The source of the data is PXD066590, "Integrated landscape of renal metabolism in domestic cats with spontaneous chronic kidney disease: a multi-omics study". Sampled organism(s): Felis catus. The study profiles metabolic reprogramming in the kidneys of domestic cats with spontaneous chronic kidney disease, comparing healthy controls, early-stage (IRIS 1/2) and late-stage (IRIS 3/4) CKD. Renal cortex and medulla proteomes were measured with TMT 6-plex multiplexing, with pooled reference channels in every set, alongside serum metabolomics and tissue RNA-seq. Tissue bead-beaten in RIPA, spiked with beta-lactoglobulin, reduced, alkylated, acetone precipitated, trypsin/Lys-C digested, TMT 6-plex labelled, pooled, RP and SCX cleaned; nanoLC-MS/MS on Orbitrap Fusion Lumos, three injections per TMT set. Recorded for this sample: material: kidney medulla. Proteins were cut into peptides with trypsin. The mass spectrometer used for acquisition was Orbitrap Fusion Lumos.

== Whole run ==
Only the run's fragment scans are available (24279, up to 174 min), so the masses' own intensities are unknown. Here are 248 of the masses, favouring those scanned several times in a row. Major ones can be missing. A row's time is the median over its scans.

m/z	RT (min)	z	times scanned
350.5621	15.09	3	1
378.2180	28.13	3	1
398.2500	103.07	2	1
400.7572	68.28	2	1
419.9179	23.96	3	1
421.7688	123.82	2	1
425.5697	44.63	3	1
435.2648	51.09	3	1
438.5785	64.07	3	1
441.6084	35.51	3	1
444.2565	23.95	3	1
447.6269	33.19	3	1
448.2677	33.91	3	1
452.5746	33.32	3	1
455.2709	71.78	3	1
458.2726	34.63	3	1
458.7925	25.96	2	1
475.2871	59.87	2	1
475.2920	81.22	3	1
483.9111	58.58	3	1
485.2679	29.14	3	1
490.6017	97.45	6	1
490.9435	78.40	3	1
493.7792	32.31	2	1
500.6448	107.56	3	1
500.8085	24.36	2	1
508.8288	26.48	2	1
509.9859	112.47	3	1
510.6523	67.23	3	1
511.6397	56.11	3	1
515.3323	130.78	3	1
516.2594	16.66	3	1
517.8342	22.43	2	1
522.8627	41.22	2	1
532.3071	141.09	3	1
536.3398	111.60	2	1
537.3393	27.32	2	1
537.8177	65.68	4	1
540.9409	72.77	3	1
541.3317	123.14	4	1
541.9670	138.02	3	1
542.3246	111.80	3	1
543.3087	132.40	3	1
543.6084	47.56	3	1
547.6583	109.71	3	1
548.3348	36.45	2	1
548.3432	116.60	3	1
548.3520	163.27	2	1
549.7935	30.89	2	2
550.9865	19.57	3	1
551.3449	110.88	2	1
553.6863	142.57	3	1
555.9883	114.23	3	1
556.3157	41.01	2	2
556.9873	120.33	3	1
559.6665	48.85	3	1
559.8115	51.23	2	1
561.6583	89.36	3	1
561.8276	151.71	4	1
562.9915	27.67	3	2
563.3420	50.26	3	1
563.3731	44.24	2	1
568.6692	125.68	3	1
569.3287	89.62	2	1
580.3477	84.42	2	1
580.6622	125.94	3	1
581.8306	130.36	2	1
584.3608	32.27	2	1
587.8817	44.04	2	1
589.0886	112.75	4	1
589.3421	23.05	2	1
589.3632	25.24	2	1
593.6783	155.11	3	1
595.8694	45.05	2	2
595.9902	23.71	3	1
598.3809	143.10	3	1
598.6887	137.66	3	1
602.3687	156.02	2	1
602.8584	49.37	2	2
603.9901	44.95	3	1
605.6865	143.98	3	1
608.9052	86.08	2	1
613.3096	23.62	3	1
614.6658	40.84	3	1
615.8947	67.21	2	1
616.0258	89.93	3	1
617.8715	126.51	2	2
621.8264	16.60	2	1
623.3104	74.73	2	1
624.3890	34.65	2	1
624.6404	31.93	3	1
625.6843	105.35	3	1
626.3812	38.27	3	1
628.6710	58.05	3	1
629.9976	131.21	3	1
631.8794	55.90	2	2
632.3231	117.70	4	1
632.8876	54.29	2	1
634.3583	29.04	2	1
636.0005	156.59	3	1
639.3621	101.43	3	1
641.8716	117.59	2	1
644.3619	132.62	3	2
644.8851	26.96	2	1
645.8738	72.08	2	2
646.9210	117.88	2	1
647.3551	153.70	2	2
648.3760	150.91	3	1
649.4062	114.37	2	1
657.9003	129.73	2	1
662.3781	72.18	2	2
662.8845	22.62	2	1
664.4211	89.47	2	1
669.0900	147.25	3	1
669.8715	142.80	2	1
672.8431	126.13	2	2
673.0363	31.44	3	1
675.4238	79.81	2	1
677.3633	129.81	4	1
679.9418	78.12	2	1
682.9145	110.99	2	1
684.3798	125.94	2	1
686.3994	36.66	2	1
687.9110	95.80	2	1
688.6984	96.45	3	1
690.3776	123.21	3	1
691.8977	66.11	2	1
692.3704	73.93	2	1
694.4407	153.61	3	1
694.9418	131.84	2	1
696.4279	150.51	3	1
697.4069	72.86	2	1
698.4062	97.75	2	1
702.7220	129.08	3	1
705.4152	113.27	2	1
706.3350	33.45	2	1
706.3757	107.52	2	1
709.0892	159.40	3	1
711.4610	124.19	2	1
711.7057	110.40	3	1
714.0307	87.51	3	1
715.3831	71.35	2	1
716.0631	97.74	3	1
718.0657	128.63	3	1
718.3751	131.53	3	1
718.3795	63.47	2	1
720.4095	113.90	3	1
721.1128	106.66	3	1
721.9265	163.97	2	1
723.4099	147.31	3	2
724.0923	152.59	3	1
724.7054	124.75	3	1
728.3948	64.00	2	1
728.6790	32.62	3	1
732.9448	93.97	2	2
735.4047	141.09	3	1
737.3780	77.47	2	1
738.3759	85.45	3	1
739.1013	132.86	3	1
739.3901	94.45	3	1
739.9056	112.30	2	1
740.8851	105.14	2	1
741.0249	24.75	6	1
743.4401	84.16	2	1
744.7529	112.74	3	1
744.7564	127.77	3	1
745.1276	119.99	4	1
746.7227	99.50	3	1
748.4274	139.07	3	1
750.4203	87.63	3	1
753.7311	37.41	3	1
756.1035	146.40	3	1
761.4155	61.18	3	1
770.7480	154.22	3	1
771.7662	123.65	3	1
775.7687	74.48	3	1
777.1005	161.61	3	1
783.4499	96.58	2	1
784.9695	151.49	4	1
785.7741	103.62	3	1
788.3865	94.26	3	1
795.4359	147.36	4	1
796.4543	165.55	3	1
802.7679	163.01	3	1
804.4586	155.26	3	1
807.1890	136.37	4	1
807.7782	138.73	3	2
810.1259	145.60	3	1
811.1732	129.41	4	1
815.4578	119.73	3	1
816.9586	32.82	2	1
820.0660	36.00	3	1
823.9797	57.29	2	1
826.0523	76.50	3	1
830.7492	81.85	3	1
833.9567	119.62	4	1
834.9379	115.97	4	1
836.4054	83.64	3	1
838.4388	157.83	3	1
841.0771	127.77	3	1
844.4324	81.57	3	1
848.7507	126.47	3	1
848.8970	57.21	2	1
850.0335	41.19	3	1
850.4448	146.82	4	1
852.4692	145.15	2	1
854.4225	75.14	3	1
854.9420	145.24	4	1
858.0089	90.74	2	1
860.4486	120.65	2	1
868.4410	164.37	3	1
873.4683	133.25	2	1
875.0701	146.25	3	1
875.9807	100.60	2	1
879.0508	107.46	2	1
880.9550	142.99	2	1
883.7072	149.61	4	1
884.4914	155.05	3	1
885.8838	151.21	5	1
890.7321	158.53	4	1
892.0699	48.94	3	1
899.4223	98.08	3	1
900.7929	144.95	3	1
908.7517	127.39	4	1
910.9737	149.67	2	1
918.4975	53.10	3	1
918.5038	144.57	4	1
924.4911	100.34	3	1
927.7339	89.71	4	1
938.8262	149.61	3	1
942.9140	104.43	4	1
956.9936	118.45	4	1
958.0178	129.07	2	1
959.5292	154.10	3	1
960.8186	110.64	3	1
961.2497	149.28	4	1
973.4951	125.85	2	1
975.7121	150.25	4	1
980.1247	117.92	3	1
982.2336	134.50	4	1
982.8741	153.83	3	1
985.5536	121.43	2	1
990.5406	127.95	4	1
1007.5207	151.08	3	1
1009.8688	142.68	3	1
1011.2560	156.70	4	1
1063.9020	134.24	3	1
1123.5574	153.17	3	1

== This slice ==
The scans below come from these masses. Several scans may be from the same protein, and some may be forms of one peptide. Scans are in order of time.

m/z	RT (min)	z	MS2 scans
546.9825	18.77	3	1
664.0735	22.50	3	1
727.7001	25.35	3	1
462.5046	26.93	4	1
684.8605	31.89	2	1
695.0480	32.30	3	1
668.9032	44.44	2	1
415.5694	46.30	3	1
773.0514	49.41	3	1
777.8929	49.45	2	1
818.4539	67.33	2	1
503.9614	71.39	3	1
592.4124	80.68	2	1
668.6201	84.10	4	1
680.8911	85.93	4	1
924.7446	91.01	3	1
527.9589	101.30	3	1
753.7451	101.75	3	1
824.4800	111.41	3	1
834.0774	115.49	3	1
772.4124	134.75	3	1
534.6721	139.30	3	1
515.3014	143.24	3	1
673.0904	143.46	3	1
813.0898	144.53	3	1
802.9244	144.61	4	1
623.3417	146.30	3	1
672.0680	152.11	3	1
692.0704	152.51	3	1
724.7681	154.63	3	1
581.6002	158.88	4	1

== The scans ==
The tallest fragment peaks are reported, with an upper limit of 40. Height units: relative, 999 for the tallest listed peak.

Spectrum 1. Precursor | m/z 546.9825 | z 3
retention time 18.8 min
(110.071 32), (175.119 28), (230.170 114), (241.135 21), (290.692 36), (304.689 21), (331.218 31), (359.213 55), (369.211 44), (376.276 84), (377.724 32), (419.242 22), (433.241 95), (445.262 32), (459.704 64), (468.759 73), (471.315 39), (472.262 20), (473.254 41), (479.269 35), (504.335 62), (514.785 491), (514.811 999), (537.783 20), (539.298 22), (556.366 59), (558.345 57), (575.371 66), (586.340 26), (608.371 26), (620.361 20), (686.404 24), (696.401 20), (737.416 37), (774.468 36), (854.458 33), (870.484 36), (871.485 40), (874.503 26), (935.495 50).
Assignment: [TMT6plex]-QLHEQAQAQK[TMT6plex] (confidence 0.99)
Protein: SH3 domain-containing protein (CTTN, A0ABI8AHT1)
Marked peaks:
ion	m/z
y_1	376.276
y_2	504.335
y_3	575.371
y_5	774.468
b_2	471.315
b_3	608.371
b_3(2+)	304.689
b_4	737.416
b_4(2+)	369.211
b_5(2+)	433.241
b_6(2+)	468.759
y_3-NH3	558.345
y_4-NH3	686.404
imm(H)	110.071
tag ion	230.170

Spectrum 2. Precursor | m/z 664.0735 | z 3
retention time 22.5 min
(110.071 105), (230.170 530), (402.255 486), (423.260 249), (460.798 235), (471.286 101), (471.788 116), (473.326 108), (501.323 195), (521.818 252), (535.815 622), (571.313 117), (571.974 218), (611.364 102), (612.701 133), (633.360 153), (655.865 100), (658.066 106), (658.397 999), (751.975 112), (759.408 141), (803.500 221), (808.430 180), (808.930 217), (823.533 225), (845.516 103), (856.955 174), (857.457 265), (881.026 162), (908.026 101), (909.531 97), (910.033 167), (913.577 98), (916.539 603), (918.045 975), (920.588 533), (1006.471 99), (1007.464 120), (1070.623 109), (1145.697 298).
Assignment: [TMT6plex]-EEK[TMT6plex]PQPPPK[TMT6plex]PR (confidence 0.99)
Protein: Hydroxysteroid dehydrogenase-like protein 2 (HSDL2, A0ABI7WY11)
Marked peaks:
ion	m/z
y_5	823.533
y_6	920.588
y_6(2+)	460.798
y_8	1145.697
y_9(2+)	751.975
b_3	845.516
b_3(2+)	423.260
b_4(2+)	471.788
b_5	1070.623
b_5(2+)	535.815
precursor-H2O(3+)	658.066
precursor-NH3(3+)	658.397
tag ion	230.170

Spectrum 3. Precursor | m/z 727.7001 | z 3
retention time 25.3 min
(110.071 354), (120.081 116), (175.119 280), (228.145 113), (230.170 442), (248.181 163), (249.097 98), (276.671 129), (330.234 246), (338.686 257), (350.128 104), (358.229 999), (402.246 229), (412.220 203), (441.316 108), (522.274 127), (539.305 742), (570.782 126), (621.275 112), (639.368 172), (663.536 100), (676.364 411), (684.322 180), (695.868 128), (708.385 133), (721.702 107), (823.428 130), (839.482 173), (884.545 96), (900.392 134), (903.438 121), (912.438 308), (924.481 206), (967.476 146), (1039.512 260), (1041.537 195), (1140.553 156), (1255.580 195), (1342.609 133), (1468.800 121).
Assignment: [TMT6plex]-QPPSSLSDTDTFHHQVR (confidence 0.99)
Protein: LEM domain-containing protein (EMD, A0ABI7VTM4)
Marked peaks:
ion	m/z
y_1	175.119
y_3	402.246
y_4	539.305
y_5	676.364
y_5(2+)	338.686
y_6	823.428
y_6(2+)	412.220
y_7	924.481
y_8	1039.512
y_9	1140.553
y_9(2+)	570.782
y_10	1255.580
y_11	1342.609
y_16(2+)	912.438
b_1	358.229
b_4	639.368
b_6	839.482
b_8	1041.537
y_4-NH3	522.274
y_16-H2O(2+)	903.438
b_5-H2O	708.385
a_1	330.234
precursor-H2O(3+)	721.702
imm(H)	110.071
imm(F)	120.081
tag ion	230.170

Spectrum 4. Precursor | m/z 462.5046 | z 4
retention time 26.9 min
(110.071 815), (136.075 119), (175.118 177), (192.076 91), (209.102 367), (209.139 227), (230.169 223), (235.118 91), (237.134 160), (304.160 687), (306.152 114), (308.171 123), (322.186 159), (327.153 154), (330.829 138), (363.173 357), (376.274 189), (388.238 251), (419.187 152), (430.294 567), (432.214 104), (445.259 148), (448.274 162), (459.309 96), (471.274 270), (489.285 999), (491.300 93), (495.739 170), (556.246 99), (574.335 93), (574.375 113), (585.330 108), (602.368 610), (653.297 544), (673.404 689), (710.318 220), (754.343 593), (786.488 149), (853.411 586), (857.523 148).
Assignment: [TMT6plex]-GTTLALAHVTPHDER (confidence 0.99)
Protein: Melanoma cell adhesion molecule (MCAM, A0ABI7YRR8)
Marked peaks:
ion	m/z
y_1	175.118
y_2	304.160
y_3	419.187
y_4	556.246
y_5	653.297
y_5(2+)	327.153
y_6	754.343
y_7	853.411
y_8(2+)	495.739
y_8(3+)	330.829
b_2	388.238
b_3	489.285
b_4	602.368
b_5	673.404
b_6	786.488
b_7	857.523
b_3-H2O	471.274
a_4	574.375
int. AH	209.102
int. HV-CO	209.139
int. PH	235.118
int. HV	237.134
int. AHV	308.171
int. LAH	322.186
imm(H)	110.071
tag ion	230.169

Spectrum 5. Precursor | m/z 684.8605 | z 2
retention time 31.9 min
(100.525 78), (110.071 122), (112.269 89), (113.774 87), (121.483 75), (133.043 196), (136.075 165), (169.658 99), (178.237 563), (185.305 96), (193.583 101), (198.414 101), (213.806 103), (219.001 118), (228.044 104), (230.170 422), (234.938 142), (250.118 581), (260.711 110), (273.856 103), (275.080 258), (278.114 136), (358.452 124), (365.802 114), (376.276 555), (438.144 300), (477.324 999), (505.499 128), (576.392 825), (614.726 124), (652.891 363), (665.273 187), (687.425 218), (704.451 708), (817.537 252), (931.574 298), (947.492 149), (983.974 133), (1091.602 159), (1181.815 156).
Assignment: NYC[Carbamidomethyl]NIQVTK[TMT6plex] (confidence 0.99)
Protein: Coatomer subunit delta (ARCN1, A0ABI8ACA0)
Marked peaks:
ion	m/z
y_1	376.276
y_2	477.324
y_3	576.392
y_4	704.451
y_5	817.537
y_6	931.574
y_7	1091.602
b_2	278.114
b_3	438.144
b_5	665.273
y_4-NH3	687.425
a_2	250.118
int. C[Carbamidomethyl]N	275.080
imm(C(cam))	133.043
imm(Y)	136.075
tag ion	230.170

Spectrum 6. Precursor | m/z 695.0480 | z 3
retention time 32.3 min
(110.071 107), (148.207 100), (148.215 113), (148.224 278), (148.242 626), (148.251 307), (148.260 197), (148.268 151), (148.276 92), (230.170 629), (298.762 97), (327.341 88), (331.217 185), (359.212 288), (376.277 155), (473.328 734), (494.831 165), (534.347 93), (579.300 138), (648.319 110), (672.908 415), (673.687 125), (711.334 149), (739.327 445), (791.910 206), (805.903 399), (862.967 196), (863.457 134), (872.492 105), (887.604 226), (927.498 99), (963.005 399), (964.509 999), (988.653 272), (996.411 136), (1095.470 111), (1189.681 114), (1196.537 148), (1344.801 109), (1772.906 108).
Assignment: [TMT6plex]-EYGC[Carbamidomethyl]PC[Carbamidomethyl]VTGK[TMT6plex]PK[TMT6plex] (confidence 0.99)
Protein: Elongation factor G, mitochondrial (GFM1, A0ABI7WXX5)
Marked peaks:
ion	m/z
y_1	376.277
y_2	473.328
y_4	887.604
y_5	988.653
y_5(2+)	494.831
y_8	1344.801
y_8(2+)	672.908
y_11(2+)	862.967
b_1	359.212
b_3	579.300
b_4	739.327
b_6	996.411
b_7	1095.470
b_8	1196.537
b_10(2+)	805.903
a_1	331.217
a_4	711.334
tag ion	230.170

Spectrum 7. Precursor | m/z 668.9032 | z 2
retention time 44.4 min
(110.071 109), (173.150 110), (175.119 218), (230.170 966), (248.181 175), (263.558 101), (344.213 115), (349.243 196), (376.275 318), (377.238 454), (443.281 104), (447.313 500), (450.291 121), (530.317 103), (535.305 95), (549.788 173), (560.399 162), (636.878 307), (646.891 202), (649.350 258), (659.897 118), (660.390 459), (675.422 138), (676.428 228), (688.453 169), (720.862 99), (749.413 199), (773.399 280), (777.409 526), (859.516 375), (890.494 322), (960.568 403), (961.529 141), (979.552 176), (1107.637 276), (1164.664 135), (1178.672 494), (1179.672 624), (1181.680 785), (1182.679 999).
Assignment: [TMT6plex]-FTGNQIAK[TMT6plex] (confidence 0.99)
Protein: Xylulose kinase (XYLB, A0ABI7WP69)
Marked peaks:
ion	m/z
y_1	376.275
y_2	447.313
y_3	560.399
y_4	688.453
y_6	859.516
y_7	960.568
b_1	377.238
b_3	535.305
b_4	649.350
b_5	777.409
b_6	890.494
b_7	961.529
a_1	349.243
a_2	450.291
a_5	749.413
precursor-H2O(2+)	659.897
precursor-NH3(2+)	660.390
tag ion	230.170

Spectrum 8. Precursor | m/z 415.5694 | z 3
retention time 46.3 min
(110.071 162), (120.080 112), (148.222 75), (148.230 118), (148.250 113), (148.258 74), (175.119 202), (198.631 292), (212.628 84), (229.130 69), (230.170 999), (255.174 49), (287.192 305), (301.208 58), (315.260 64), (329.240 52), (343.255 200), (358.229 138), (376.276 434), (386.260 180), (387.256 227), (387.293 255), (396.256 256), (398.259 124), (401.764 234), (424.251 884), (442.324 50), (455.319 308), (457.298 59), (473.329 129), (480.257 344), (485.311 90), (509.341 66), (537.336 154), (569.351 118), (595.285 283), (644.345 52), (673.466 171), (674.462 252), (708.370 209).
Assignment: [TMT6plex]-GHLLDSFAR (confidence 0.99)
Protein: X-prolyl aminopeptidase 1 (XPNPEP1, A0ABI7W044)
Marked peaks:
ion	m/z
y_1	175.119
y_4	480.257
y_5	595.285
y_6	708.370
b_1	287.192
b_2	424.251
b_2(2+)	212.628
b_3	537.336
y_2-NH3	229.130
a_2	396.256
a_3	509.341
imm(H)	110.071
imm(F)	120.080
tag ion	230.170

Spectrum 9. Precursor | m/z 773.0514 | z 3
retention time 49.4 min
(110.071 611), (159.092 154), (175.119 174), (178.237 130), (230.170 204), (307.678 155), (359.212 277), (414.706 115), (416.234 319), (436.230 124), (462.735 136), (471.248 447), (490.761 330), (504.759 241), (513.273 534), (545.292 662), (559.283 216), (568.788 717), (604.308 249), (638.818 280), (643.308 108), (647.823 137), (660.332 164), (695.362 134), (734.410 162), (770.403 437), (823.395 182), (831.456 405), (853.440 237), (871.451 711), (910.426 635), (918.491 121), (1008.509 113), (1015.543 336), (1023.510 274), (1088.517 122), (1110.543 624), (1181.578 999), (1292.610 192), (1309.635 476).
Assignment: [TMT6plex]-EWPQTHQASISYTGPTER (confidence 0.99)
Protein: Acylglycerol kinase, mitochondrial (AGK, A0ABI7YVQ5)
Marked peaks:
ion	m/z
y_1	175.119
y_5	559.283
y_6	660.332
y_7	823.395
y_8	910.426
y_9	1023.510
y_10	1110.543
y_11	1181.578
y_12	1309.635
b_1	359.212
b_2	545.292
b_4	770.403
b_5	871.451
b_6	1008.509
b_6(2+)	504.759
b_7(2+)	568.788
b_8(2+)	604.308
b_9(2+)	647.823
y_6-NH3	643.308
y_12-NH3	1292.610
b_5-H2O	853.440
b_9-H2O(2+)	638.818
b_10-H2O(2+)	695.362
imm(H)	110.071
imm(W)	159.092
tag ion	230.170

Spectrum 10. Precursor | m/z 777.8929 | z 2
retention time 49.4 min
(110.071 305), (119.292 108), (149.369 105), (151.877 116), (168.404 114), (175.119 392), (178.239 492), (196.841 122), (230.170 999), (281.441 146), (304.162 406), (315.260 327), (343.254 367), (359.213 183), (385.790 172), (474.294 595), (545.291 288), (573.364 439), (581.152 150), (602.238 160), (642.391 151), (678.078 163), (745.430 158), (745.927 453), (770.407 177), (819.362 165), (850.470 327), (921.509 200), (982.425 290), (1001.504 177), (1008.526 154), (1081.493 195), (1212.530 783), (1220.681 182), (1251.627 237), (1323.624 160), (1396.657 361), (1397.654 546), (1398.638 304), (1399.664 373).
Assignment: [TMT6plex]-IMVYNASNEER (confidence 0.99)
Protein: Cordon-bleu ubiquitin-like domain-containing protein (COBLL1, A0ABI7ZJ39)
Marked peaks:
ion	m/z
y_1	175.119
y_2	304.162
y_7	819.362
y_8	982.425
y_9	1081.493
y_10	1212.530
b_1	343.254
b_2	474.294
b_3	573.364
b_5	850.470
b_6	921.509
b_9	1251.627
a_1	315.260
tag ion	230.170

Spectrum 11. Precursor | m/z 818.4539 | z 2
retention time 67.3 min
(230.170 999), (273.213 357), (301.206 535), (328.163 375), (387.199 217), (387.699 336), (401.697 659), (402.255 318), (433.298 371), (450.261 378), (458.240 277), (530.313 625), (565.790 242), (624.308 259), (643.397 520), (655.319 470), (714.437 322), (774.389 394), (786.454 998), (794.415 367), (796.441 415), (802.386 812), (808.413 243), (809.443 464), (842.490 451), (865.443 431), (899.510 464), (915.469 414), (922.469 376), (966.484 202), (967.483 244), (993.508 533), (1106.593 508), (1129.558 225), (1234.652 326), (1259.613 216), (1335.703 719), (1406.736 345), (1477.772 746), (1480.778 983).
Assignment: [TMT6plex]-ATQLAQGLGYTGAR (confidence 0.99)
Protein: Rhodanese domain-containing protein (TSTD1, A0ABI7YFH6)
Marked peaks:
ion	m/z
y_6	624.308
y_8	794.415
y_9	922.469
y_10	993.508
y_11	1106.593
y_12	1234.652
y_13	1335.703
b_1	301.206
b_2	402.255
b_3	530.313
b_4	643.397
b_5	714.437
b_6	842.490
b_7	899.510
y_4-NH3	387.199
a_1	273.213
precursor-H2O(2+)	809.443
tag ion	230.170

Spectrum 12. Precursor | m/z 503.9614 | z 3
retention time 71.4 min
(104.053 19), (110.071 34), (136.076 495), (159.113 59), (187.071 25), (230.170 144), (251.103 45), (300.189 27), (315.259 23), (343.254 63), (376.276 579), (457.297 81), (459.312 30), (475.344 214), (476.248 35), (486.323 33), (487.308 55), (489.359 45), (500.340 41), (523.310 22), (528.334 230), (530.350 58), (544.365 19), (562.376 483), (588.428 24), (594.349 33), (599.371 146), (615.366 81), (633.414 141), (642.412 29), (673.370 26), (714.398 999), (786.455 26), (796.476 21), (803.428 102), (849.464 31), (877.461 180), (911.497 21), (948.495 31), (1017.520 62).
Assignment: [TMT6plex]-INAADYASVK[TMT6plex] (confidence 0.99)
Protein: Putative protein-lysine deacylase ABHD14B (ABHD14B, A0ABI8A1N4)
Marked peaks:
ion	m/z
y_1	376.276
y_2	475.344
y_3	562.376
y_4	633.414
y_5	796.476
y_6	911.497
b_1	343.254
b_2	457.297
b_3	528.334
b_4	599.371
b_5	714.398
b_6	877.461
b_7	948.495
y_3-H2O	544.365
b_8-H2O	1017.520
a_1	315.259
a_3	500.340
a_6	849.464
int. AD	187.071
imm(Y)	136.076
tag ion	230.170

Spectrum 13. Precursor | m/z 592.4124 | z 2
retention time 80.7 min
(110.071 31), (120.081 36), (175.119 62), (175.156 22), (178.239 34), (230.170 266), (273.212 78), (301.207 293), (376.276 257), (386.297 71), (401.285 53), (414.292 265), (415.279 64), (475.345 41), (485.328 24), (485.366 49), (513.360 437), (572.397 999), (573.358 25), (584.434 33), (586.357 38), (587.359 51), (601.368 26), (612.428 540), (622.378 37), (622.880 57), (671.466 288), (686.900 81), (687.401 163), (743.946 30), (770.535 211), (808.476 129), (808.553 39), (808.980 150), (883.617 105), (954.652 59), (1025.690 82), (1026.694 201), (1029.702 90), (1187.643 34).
Assignment: [TMT6plex]-ALVVPVK[TMT6plex] (confidence 0.55) or [TMT6plex]-ALVPVVK[TMT6plex] (confidence 0.05) or none of these (confidence 0.40)
The order of two neighbouring residues is in doubt.
Marked peaks for the leading candidate:
ion	m/z
y_1	376.276
y_2	475.345
y_3	572.397
y_4	671.466
y_5	770.535
y_6	883.617
b_1	301.207
b_2	414.292
b_3	513.360
b_4	612.428
b_6	808.553
a_1	273.212
a_2	386.297
a_3	485.366
a_4	584.434
tag ion	230.170

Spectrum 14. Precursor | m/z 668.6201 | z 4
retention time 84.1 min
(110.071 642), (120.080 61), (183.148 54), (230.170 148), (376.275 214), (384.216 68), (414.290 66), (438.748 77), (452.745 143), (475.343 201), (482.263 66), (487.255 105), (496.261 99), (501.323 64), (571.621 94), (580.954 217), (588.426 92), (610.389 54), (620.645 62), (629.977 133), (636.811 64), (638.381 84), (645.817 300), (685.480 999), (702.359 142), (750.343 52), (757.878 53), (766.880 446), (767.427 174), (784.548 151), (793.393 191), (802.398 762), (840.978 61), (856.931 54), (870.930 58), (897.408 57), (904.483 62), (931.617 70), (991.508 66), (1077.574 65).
Assignment: [TMT6plex]-AISHEHSPSDLEAHFVPLVK[TMT6plex] (confidence 0.99)
Protein: Protein phosphatase 2 scaffold subunit Aalpha (PPP2R1A, A0ABI8AHM3)
Marked peaks:
ion	m/z
y_1	376.275
y_2	475.343
y_3	588.426
y_4	685.480
y_5	784.548
y_6	931.617
y_13(2+)	840.978
b_2	414.290
b_3	501.323
b_4	638.381
b_5	767.427
b_5(2+)	384.216
b_6	904.483
b_6(2+)	452.745
b_7	991.508
b_7(2+)	496.261
b_10(2+)	645.817
b_11(2+)	702.359
b_12(2+)	766.880
b_13(2+)	802.398
b_14(2+)	870.930
b_14(3+)	580.954
b_15(3+)	629.977
b_7-H2O(2+)	487.255
b_10-H2O(2+)	636.811
b_12-H2O(2+)	757.878
b_13-H2O(2+)	793.393
a_4	610.389
imm(H)	110.071
imm(F)	120.080
tag ion	230.170

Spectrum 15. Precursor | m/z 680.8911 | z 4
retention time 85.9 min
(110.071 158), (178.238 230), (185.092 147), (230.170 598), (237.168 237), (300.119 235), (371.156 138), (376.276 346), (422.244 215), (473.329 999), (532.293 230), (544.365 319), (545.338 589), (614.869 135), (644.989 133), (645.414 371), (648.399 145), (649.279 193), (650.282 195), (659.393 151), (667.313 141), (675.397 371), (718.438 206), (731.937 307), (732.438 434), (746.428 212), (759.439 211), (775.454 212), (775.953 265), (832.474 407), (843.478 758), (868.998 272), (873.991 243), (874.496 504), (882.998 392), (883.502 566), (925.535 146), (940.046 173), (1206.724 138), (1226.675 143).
Assignment: [TMT6plex]-SNTISK[TMT6plex]PYISNTLPSDAPK[TMT6plex] (confidence 0.99)
Protein: Cordon-bleu ubiquitin-like domain-containing protein (COBLL1, A0ABI7ZJ39)
Marked peaks:
ion	m/z
y_1	376.276
y_2	473.329
y_2(2+)	237.168
y_3	544.365
y_4	659.393
y_5	746.428
y_6	843.478
y_6(2+)	422.244
b_3	532.293
b_6(2+)	545.338
b_8(2+)	675.397
b_9(2+)	731.937
b_10(2+)	775.454
b_11(2+)	832.474
b_12(2+)	882.998
b_12-H2O(2+)	873.991
int. PS	185.092
int. PSD	300.119
int. PSDA	371.156
tag ion	230.170
b_9(2+) isotope	732.438
b_10(2+) isotope	775.953
b_12-H2O(2+) isotope	874.496
b_12(2+) isotope	883.502

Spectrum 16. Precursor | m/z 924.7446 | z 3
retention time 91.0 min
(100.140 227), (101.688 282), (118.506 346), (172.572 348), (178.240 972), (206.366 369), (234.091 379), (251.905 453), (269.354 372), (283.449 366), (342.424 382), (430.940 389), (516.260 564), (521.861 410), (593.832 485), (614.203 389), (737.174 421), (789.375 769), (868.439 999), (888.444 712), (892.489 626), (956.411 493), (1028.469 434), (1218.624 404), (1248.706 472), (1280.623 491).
Assignment: [TMT6plex]-NGDC[Carbamidomethyl]LVSGDTFTC[Carbamidomethyl]SC[Carbamidomethyl]PAPFSGHR isolated at M+1 (confidence 0.60) or none of these (confidence 0.40)
Protein: Hyaluronan binding protein 2 (HABP2, A0ABI7W268), if the peptide is right
Marked peaks:
ion	m/z
y_8	868.439
y_9	1028.469
b_3	516.260
b_5	789.375
b_6	888.444

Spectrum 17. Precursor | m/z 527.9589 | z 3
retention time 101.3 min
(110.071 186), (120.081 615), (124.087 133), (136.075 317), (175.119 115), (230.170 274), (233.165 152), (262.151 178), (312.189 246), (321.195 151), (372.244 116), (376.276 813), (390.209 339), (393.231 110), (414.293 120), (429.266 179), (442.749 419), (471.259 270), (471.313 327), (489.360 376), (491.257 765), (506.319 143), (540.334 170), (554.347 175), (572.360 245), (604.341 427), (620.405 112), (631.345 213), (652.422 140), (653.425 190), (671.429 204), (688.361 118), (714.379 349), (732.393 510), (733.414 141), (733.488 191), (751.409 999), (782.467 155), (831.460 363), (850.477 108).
Assignment: [TMT6plex]-LAGC[Carbamidomethyl]TVFITGASR (confidence 0.99)
Protein: Hydroxysteroid dehydrogenase-like protein 2 (HSDL2, A0ABI7WY11)
Marked peaks:
ion	m/z
y_1	175.119
y_2	262.151
y_4	390.209
y_5	491.257
y_6	604.341
y_7	751.409
y_8	850.477
b_2	414.293
b_3	471.313
b_4	631.345
b_5	732.393
b_6	831.460
b_5-H2O	714.379
imm(F)	120.081
tag ion	230.170

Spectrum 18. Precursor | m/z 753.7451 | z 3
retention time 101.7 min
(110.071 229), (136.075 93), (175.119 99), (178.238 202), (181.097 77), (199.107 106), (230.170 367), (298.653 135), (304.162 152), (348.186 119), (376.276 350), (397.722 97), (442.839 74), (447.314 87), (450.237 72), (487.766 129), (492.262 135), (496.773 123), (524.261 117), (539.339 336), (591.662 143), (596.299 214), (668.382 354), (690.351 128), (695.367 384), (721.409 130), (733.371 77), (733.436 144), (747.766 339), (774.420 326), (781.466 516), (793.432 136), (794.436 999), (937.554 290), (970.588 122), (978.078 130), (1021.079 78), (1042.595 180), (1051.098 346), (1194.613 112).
Assignment: [TMT6plex]-HNDVVPTMAQGVIEYK[TMT6plex] (confidence 0.98)
Protein: Protein-serine/threonine kinase (PDK3, A0ABI7YB08)
Marked peaks:
ion	m/z
y_1	376.276
y_2	539.339
y_3	668.382
y_4	781.466
y_6	937.554
b_3	596.299
b_3(2+)	298.653
b_4	695.367
b_4(2+)	348.186
b_5	794.436
b_5(2+)	397.722
b_7(2+)	496.773
b_9	1194.613
b_11(2+)	690.351
y_12-NH3(2+)	774.420
b_7-H2O(2+)	487.766
int. PT-H2O	181.097
int. PT	199.107
imm(H)	110.071
imm(Y)	136.075
tag ion	230.170

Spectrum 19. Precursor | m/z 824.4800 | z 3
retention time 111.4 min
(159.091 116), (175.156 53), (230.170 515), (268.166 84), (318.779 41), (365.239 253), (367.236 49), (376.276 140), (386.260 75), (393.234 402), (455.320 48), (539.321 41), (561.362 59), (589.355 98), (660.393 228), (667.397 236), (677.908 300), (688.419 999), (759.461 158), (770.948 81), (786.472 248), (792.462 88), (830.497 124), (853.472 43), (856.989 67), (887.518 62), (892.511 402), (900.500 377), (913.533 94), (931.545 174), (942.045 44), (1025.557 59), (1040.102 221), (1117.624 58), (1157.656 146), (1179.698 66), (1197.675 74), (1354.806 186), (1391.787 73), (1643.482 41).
Assignment: [TMT6plex]-YPVAVATWPK[TMT6plex]PDPSQK[TMT6plex] (confidence 0.99)
Protein: Secreted phosphoprotein 1 (SPP1, A0ABI7YLQ3)
Marked peaks:
ion	m/z
y_1	376.276
y_4	688.419
y_6	900.500
y_8	1354.806
y_8(2+)	677.908
y_9(2+)	770.948
y_11(2+)	856.989
y_13(2+)	942.045
y_15(2+)	1040.102
b_1	393.234
b_3	589.355
b_4	660.393
b_5	759.461
b_6	830.497
b_7	931.545
b_8	1117.624
b_10(2+)	786.472
b_12(2+)	892.511
b_7-H2O	913.533
a_1	365.239
a_3	561.362
int. PVA	268.166
int. PVAV	367.236
int. PK[TMT6plex]	455.320
int. PVAVAT	539.321
int. PK[TMT6plex]PD	667.397
imm(W)	159.091
tag ion	230.170

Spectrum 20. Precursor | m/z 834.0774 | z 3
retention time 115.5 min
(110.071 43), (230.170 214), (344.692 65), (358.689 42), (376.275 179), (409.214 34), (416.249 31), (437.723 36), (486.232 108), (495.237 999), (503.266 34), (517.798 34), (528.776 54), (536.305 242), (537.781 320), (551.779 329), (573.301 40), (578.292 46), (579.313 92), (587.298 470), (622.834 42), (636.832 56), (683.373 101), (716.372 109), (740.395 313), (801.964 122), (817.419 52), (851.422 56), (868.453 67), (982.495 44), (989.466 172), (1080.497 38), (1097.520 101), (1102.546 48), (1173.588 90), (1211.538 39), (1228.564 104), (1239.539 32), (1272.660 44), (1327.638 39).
Assignment: [TMT6plex]-WYHTGDIAVMDNQGFC[Carbamidomethyl]K[TMT6plex] (confidence 0.99)
Protein: Medium-chain acyl-CoA ligase ACSF2, mitochondrial (ACSF2, A0ABI8ADC0)
Marked peaks:
ion	m/z
y_1	376.275
y_2	536.305
y_3	683.373
y_4	740.395
y_5	868.453
y_6	982.495
y_7	1097.520
y_8	1228.564
y_9	1327.638
b_1	416.249
b_2	579.313
b_3	716.372
b_3(2+)	358.689
b_4	817.419
b_4(2+)	409.214
b_5(2+)	437.723
b_6	989.466
b_6(2+)	495.237
b_7	1102.546
b_7(2+)	551.779
b_8	1173.588
b_8(2+)	587.298
b_9	1272.660
b_9(2+)	636.832
y_5-NH3	851.422
y_7-NH3	1080.497
y_8-NH3	1211.538
b_6-H2O(2+)	486.232
b_8-H2O(2+)	578.292
imm(H)	110.071
tag ion	230.170

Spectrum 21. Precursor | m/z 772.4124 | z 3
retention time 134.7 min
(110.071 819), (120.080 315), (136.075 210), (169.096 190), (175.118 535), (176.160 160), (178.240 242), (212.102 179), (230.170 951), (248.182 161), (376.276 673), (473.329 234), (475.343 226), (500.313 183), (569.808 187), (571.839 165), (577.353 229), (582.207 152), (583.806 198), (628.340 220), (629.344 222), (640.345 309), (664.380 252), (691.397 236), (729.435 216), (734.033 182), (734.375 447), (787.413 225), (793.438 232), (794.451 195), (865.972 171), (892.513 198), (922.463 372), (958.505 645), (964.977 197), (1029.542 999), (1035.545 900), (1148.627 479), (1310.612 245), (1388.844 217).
Assignment: [TMT6plex]-AVSLENDAHIIEETQLFR isolated at M+1 (confidence 0.90)
Protein: Semaphorin 4D (SEMA4D, A0ABI7WTC8)
Marked peaks:
ion	m/z
y_1	175.118
y_5	664.380
y_7	922.463
y_8	1035.545
y_9	1148.627
b_5	729.435
b_7	958.505
b_8	1029.542
b_9(2+)	583.806
b_10(2+)	640.345
imm(H)	110.071
imm(F)	120.080
tag ion	230.170

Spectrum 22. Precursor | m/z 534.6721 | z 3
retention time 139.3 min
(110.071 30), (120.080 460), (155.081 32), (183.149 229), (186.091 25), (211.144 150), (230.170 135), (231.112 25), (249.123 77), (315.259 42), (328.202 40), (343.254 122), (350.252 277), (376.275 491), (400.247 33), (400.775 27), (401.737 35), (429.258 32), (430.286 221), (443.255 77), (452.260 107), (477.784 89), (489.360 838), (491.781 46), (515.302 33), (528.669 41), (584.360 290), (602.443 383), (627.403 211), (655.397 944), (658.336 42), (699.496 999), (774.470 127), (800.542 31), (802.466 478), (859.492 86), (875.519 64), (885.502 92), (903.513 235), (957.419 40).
Assignment: [TMT6plex]-ISPGAFTPLLK[TMT6plex] (confidence 0.99)
Protein: Decorin (DCN, A0ABI7XAI6)
Marked peaks:
ion	m/z
y_1	376.275
y_2	489.360
y_3	602.443
y_4	699.496
y_4(2+)	350.252
y_5	800.542
y_5(2+)	400.775
b_1	343.254
b_2	430.286
b_4	584.360
b_5	655.397
b_6	802.466
b_7	903.513
b_7-H2O	885.502
a_1	315.259
a_5	627.403
a_6	774.470
a_7	875.519
precursor-H2O(3+)	528.669
int. PG	155.081
int. PL-CO	183.149
int. PL	211.144
int. FT-H2O	231.112
int. FT	249.123
imm(F)	120.080
tag ion	230.170

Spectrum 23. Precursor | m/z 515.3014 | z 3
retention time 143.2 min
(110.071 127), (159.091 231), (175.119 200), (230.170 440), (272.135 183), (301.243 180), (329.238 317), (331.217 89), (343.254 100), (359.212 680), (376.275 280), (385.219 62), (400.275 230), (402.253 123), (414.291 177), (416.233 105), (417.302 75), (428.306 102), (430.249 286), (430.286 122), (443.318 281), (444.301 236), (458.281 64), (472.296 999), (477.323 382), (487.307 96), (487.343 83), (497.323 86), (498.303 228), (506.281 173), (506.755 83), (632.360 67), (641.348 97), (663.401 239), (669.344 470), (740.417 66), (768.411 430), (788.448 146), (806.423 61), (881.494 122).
Assignment: [TMT6plex]-EFYVLWTK[TMT6plex] (confidence 0.99)
Protein: Calpain-2 catalytic subunit (CAPN2, A0ABI7WJN4)
Marked peaks:
ion	m/z
y_1	376.275
y_2	477.323
y_3	663.401
b_1	359.212
b_2	506.281
b_3	669.344
b_4	768.411
b_5	881.494
a_1	331.217
a_3	641.348
a_4	740.417
imm(W)	159.091
tag ion	230.170

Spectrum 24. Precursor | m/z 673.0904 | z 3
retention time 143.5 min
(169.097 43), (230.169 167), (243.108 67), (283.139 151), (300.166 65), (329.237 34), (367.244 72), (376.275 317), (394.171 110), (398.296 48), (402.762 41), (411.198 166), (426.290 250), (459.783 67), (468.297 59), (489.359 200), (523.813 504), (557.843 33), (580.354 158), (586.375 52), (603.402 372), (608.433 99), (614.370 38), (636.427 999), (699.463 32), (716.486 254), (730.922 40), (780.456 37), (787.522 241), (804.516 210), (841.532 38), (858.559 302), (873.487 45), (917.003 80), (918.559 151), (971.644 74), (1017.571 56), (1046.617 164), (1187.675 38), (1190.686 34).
Assignment: [TMT6plex]-PVPLPANQLAALNLK[TMT6plex] (confidence 0.99)
Protein: Cordon-bleu ubiquitin-like domain-containing protein (COBLL1, A0ABI7ZJ39)
Marked peaks:
ion	m/z
y_1	376.275
y_2	489.359
y_3	603.402
y_4	716.486
y_5	787.522
y_6	858.559
y_7	971.644
b_2	426.290
b_4	636.427
b_6	804.516
b_7	918.559
b_8	1046.617
y_3-NH3	586.375
y_4-NH3	699.463
y_6-NH3	841.532
a_2	398.296
a_4	608.433
int. PA	169.097
int. NQ	243.108
int. PAN	283.139
int. PANQ	411.198
tag ion	230.169

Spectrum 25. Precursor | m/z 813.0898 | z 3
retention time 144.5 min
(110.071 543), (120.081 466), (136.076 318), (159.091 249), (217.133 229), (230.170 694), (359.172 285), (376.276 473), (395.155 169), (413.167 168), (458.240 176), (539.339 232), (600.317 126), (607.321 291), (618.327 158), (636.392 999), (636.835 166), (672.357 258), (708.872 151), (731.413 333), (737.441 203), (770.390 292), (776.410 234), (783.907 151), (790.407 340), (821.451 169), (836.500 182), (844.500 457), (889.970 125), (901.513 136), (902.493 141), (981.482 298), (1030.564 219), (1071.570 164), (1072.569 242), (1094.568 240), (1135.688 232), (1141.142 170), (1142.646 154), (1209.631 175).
Assignment: [TMT6plex]-EATSLLGENQALC[Carbamidomethyl]TITSFPR (confidence 0.90)
Protein: Glutamate--cysteine ligase (GCLC, A0ABI7Z9E1)
Marked peaks:
ion	m/z
y_5	607.321
y_7	821.451
y_8	981.482
y_9	1094.568
b_4	618.327
b_5	731.413
b_6	844.500
b_7	901.513
b_8	1030.564
b_4-H2O	600.317
imm(F)	120.081
tag ion	230.170

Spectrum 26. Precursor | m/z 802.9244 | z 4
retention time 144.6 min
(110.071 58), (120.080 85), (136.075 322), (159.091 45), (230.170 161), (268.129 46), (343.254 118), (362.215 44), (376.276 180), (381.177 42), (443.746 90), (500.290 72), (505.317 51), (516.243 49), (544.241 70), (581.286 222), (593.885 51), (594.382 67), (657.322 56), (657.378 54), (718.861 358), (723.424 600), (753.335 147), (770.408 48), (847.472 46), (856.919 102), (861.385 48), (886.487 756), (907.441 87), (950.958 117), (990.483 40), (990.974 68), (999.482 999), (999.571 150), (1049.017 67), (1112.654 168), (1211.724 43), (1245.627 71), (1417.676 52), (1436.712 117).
Assignment: [TMT6plex]-LPPGEYILVPSTFEPNK[TMT6plex]DGDFC[Carbamidomethyl]VR (confidence 0.99)
Protein: Calpain-2 catalytic subunit (CAPN2, A0ABI7WJN4)
Marked peaks:
ion	m/z
y_4	581.286
y_6	753.335
y_10	1436.712
y_10(2+)	718.861
y_12(2+)	856.919
y_13(2+)	907.441
y_14(2+)	950.958
y_15(2+)	999.482
y_16(2+)	1049.017
b_1	343.254
b_4	594.382
b_5	723.424
b_6	886.487
b_7	999.571
b_8	1112.654
b_9	1211.724
y_15-H2O(2+)	990.483
y_15-NH3(2+)	990.974
int. PPGE	381.177
int. PPGEY	544.241
int. PPGEYI	657.322
imm(F)	120.080
imm(Y)	136.075
tag ion	230.170

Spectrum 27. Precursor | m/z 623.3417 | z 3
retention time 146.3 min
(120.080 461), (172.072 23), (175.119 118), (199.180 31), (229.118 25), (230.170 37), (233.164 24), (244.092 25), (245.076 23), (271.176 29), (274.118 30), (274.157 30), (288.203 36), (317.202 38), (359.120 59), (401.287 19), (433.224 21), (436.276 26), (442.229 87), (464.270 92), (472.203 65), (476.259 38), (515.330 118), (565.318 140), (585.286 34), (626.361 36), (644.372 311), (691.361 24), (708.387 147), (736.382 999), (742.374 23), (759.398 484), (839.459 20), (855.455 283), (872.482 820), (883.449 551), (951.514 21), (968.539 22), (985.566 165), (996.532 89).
Assignment: [TMT6plex]-SFTGNFIIDENILR (confidence 0.99)
Protein: Hydroxysteroid dehydrogenase-like protein 2 (HSDL2, A0ABI7WY11)
Marked peaks:
ion	m/z
y_1	175.119
y_2	288.203
y_3	401.287
y_4	515.330
y_5	644.372
y_6	759.398
y_7	872.482
y_8	985.566
b_1	317.202
b_2	464.270
b_3	565.318
b_5	736.382
b_6	883.449
b_7	996.532
y_2-NH3	271.176
y_5-H2O	626.361
y_6-NH3	742.374
y_7-NH3	855.455
y_8-NH3	968.539
a_2	436.276
a_5	708.387
int. GN	172.072
int. ID	229.118
int. EN	244.092
int. DE	245.076
int. DEN	359.120
int. IDEN	472.203
imm(F)	120.080
tag ion	230.170

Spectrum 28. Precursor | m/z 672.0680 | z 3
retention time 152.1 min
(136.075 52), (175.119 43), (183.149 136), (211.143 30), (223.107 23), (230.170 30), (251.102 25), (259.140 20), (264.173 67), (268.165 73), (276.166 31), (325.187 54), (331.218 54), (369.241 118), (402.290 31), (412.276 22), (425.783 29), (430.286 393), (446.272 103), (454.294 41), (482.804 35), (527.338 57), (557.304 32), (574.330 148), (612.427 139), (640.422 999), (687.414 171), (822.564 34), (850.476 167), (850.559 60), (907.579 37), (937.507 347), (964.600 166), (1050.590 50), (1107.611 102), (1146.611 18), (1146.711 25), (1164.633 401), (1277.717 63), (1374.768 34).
Assignment: [TMT6plex]-TVPLPIGGLSYIQGLTR (confidence 0.99)
Protein: Medium-chain acyl-CoA ligase ACSF2, mitochondrial (ACSF2, A0ABI8ADC0)
Marked peaks:
ion	m/z
y_1	175.119
y_2	276.166
y_4	446.272
y_5	574.330
y_6	687.414
y_7	850.476
y_8	937.507
y_9	1050.590
y_10	1107.611
y_11	1164.633
y_12	1277.717
y_13	1374.768
b_1	331.218
b_2	430.286
b_3	527.338
b_4	640.422
b_6	850.559
b_7	907.579
b_8	964.600
y_2-NH3	259.140
y_5-NH3	557.304
b_2-H2O	412.276
b_10-H2O	1146.711
a_2	402.290
a_4	612.427
a_6	822.564
int. PL-CO	183.149
int. PL	211.143
int. SY-CO	223.107
int. SY	251.102
int. PIG	268.165
int. PIGG	325.187
imm(Y)	136.075
tag ion	230.170

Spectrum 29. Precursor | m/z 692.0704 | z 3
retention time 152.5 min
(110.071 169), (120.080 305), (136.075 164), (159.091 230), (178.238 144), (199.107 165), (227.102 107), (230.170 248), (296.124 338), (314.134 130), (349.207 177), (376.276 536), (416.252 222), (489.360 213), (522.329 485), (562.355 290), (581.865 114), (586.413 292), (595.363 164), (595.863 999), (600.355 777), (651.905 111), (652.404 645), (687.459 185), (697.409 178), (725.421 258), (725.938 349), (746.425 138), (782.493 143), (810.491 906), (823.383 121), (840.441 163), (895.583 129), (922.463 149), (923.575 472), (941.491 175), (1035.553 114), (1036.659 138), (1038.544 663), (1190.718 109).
Assignment: [TMT6plex]-VGVDPLIIPTDYWK[TMT6plex] (confidence 0.99)
Protein: X-prolyl aminopeptidase 1 (XPNPEP1, A0ABI7W044)
Marked peaks:
ion	m/z
y_1	376.276
y_2	562.355
y_3	725.421
y_4	840.441
y_5	941.491
y_6	1038.544
b_4	600.355
b_5	697.409
b_6	810.491
b_7	923.575
b_8	1036.659
a_6	782.493
a_7	895.583
int. PT	199.107
int. PTD-H2O	296.124
int. PTD	314.134
imm(Y)	136.075
imm(W)	159.091
tag ion	230.170

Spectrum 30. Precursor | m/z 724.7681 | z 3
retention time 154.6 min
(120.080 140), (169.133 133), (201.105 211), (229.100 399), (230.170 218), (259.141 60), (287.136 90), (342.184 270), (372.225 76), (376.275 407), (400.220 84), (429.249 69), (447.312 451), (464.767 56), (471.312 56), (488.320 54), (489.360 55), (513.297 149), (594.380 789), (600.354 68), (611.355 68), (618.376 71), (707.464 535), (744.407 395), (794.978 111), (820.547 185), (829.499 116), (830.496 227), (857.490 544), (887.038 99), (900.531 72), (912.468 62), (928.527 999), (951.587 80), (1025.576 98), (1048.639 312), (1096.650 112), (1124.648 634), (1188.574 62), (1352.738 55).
Assignment: [TMT6plex]-LQESGLAPVPMIIFAK[TMT6plex] (confidence 0.99)
Protein: Uroporphyrinogen decarboxylase (UROD, A0ABI7ZV93)
Marked peaks:
ion	m/z
y_1	376.275
y_2	447.312
y_3	594.380
y_4	707.464
y_5	820.547
y_6	951.587
y_7	1048.639
b_2	471.312
b_3	600.354
b_5	744.407
b_6	857.490
b_7	928.527
b_8	1025.576
b_9	1124.648
b_11	1352.738
a_6	829.499
a_7	900.531
a_9	1096.650
int. PM-CO	201.105
int. PM	229.100
int. PMI	342.184
imm(F)	120.080
tag ion	230.170

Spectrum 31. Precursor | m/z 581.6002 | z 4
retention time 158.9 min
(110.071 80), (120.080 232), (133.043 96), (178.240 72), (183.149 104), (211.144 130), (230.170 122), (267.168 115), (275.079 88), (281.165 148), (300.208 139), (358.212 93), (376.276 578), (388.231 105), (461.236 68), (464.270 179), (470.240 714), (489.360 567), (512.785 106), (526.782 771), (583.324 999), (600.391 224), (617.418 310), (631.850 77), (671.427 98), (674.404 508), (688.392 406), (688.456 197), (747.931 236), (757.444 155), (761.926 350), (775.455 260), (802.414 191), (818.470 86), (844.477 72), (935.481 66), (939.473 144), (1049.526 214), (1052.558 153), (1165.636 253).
Assignment: [TMT6plex]-DNTIEHLLPLFLAQLK[TMT6plex] (confidence 0.99)
Protein: Protein phosphatase 2 scaffold subunit Aalpha (PPP2R1A, A0ABI8AHM3)
Marked peaks:
ion	m/z
y_1	376.276
y_2	489.360
y_3	617.418
y_4	688.456
b_5	802.414
b_6	939.473
b_6(2+)	470.240
b_7	1052.558
b_7(2+)	526.782
b_8	1165.636
b_8(2+)	583.324
b_9(2+)	631.850
b_10(2+)	688.392
b_11(2+)	761.926
b_12(2+)	818.470
y_3-NH3	600.391
y_4-NH3	671.427
b_6-H2O(2+)	461.236
int. LP-CO	183.149
int. LP	211.144
int. PLF	358.212
imm(H)	110.071
imm(F)	120.080
tag ion	230.170

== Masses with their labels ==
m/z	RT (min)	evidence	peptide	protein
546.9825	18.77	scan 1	[TMT6plex]-QLHEQAQAQK[TMT6plex]	CTTN
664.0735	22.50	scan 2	[TMT6plex]-EEK[TMT6plex]PQPPPK[TMT6plex]PR	HSDL2
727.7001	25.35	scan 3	[TMT6plex]-QPPSSLSDTDTFHHQVR	EMD
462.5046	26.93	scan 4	[TMT6plex]-GTTLALAHVTPHDER	MCAM
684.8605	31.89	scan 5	NYC[Carbamidomethyl]NIQVTK[TMT6plex]	ARCN1
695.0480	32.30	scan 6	[TMT6plex]-EYGC[Carbamidomethyl]PC[Carbamidomethyl]VTGK[TMT6plex]PK[TMT6plex]	GFM1
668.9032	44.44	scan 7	[TMT6plex]-FTGNQIAK[TMT6plex]	XYLB
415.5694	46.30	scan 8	[TMT6plex]-GHLLDSFAR	XPNPEP1
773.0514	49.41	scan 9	[TMT6plex]-EWPQTHQASISYTGPTER	AGK
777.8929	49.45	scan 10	[TMT6plex]-IMVYNASNEER	COBLL1
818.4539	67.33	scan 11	[TMT6plex]-ATQLAQGLGYTGAR	TSTD1
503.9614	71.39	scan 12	[TMT6plex]-INAADYASVK[TMT6plex]	ABHD14B
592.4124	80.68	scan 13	[TMT6plex]-ALVVPVK[TMT6plex] (uncertain)	-
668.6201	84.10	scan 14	[TMT6plex]-AISHEHSPSDLEAHFVPLVK[TMT6plex]	PPP2R1A
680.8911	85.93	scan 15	[TMT6plex]-SNTISK[TMT6plex]PYISNTLPSDAPK[TMT6plex]	COBLL1
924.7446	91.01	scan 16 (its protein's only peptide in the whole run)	[TMT6plex]-NGDC[Carbamidomethyl]LVSGDTFTC[Carbamidomethyl]SC[Carbamidomethyl]PAPFSGHR isolated at M+1 (uncertain)	HABP2, if the peptide is right (rests on one peptide)
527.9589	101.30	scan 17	[TMT6plex]-LAGC[Carbamidomethyl]TVFITGASR	HSDL2
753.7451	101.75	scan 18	[TMT6plex]-HNDVVPTMAQGVIEYK[TMT6plex]	PDK3
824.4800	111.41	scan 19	[TMT6plex]-YPVAVATWPK[TMT6plex]PDPSQK[TMT6plex]	SPP1
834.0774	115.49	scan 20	[TMT6plex]-WYHTGDIAVMDNQGFC[Carbamidomethyl]K[TMT6plex]	ACSF2
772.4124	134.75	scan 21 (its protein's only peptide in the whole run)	[TMT6plex]-AVSLENDAHIIEETQLFR isolated at M+1	SEMA4D (rests on one peptide)
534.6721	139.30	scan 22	[TMT6plex]-ISPGAFTPLLK[TMT6plex]	DCN
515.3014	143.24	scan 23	[TMT6plex]-EFYVLWTK[TMT6plex]	CAPN2
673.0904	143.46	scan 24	[TMT6plex]-PVPLPANQLAALNLK[TMT6plex]	COBLL1
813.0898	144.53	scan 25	[TMT6plex]-EATSLLGENQALC[Carbamidomethyl]TITSFPR	GCLC
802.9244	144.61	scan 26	[TMT6plex]-LPPGEYILVPSTFEPNK[TMT6plex]DGDFC[Carbamidomethyl]VR	CAPN2
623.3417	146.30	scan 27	[TMT6plex]-SFTGNFIIDENILR	HSDL2
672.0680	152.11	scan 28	[TMT6plex]-TVPLPIGGLSYIQGLTR	ACSF2
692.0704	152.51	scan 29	[TMT6plex]-VGVDPLIIPTDYWK[TMT6plex]	XPNPEP1
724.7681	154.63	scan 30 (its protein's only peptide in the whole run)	[TMT6plex]-LQESGLAPVPMIIFAK[TMT6plex]	UROD (rests on one peptide)
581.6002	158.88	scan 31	[TMT6plex]-DNTIEHLLPLFLAQLK[TMT6plex]	PPP2R1A

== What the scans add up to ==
- Scans 2, 17 and 27: 3 peptides of Hydroxysteroid dehydrogenase-like protein 2 (HSDL2, A0ABI7WY11). These scans cover residues 8-20, 237-250 and 296-306 of its 418 residues.
- Scans 8 and 29: 2 peptides of X-prolyl aminopeptidase 1 (XPNPEP1, A0ABI7W044). These scans cover residues 165-178 and 513-521 of its 671 residues.
- Scans 10, 15 and 24: 3 peptides of Cordon-bleu ubiquitin-like domain-containing protein (COBLL1, A0ABI7ZJ39). These scans cover residues 302-320, 560-570 and 1024-1038 of its 1197 residues.
- Scans 14 and 31: 2 peptides of Protein phosphatase 2 scaffold subunit Aalpha (PPP2R1A, A0ABI8AHM3). These scans cover residues 114-133 and 359-374 of its 604 residues.
- Scans 20 and 28: 2 peptides of Medium-chain acyl-CoA ligase ACSF2, mitochondrial (ACSF2, A0ABI8ADC0). These scans cover residues 22-38 and 460-476 of its 744 residues.
- Scans 23 and 26: 2 peptides of Calpain-2 catalytic subunit (CAPN2, A0ABI7WJN4). These scans cover residues 477-500 and 596-603 of its 804 residues.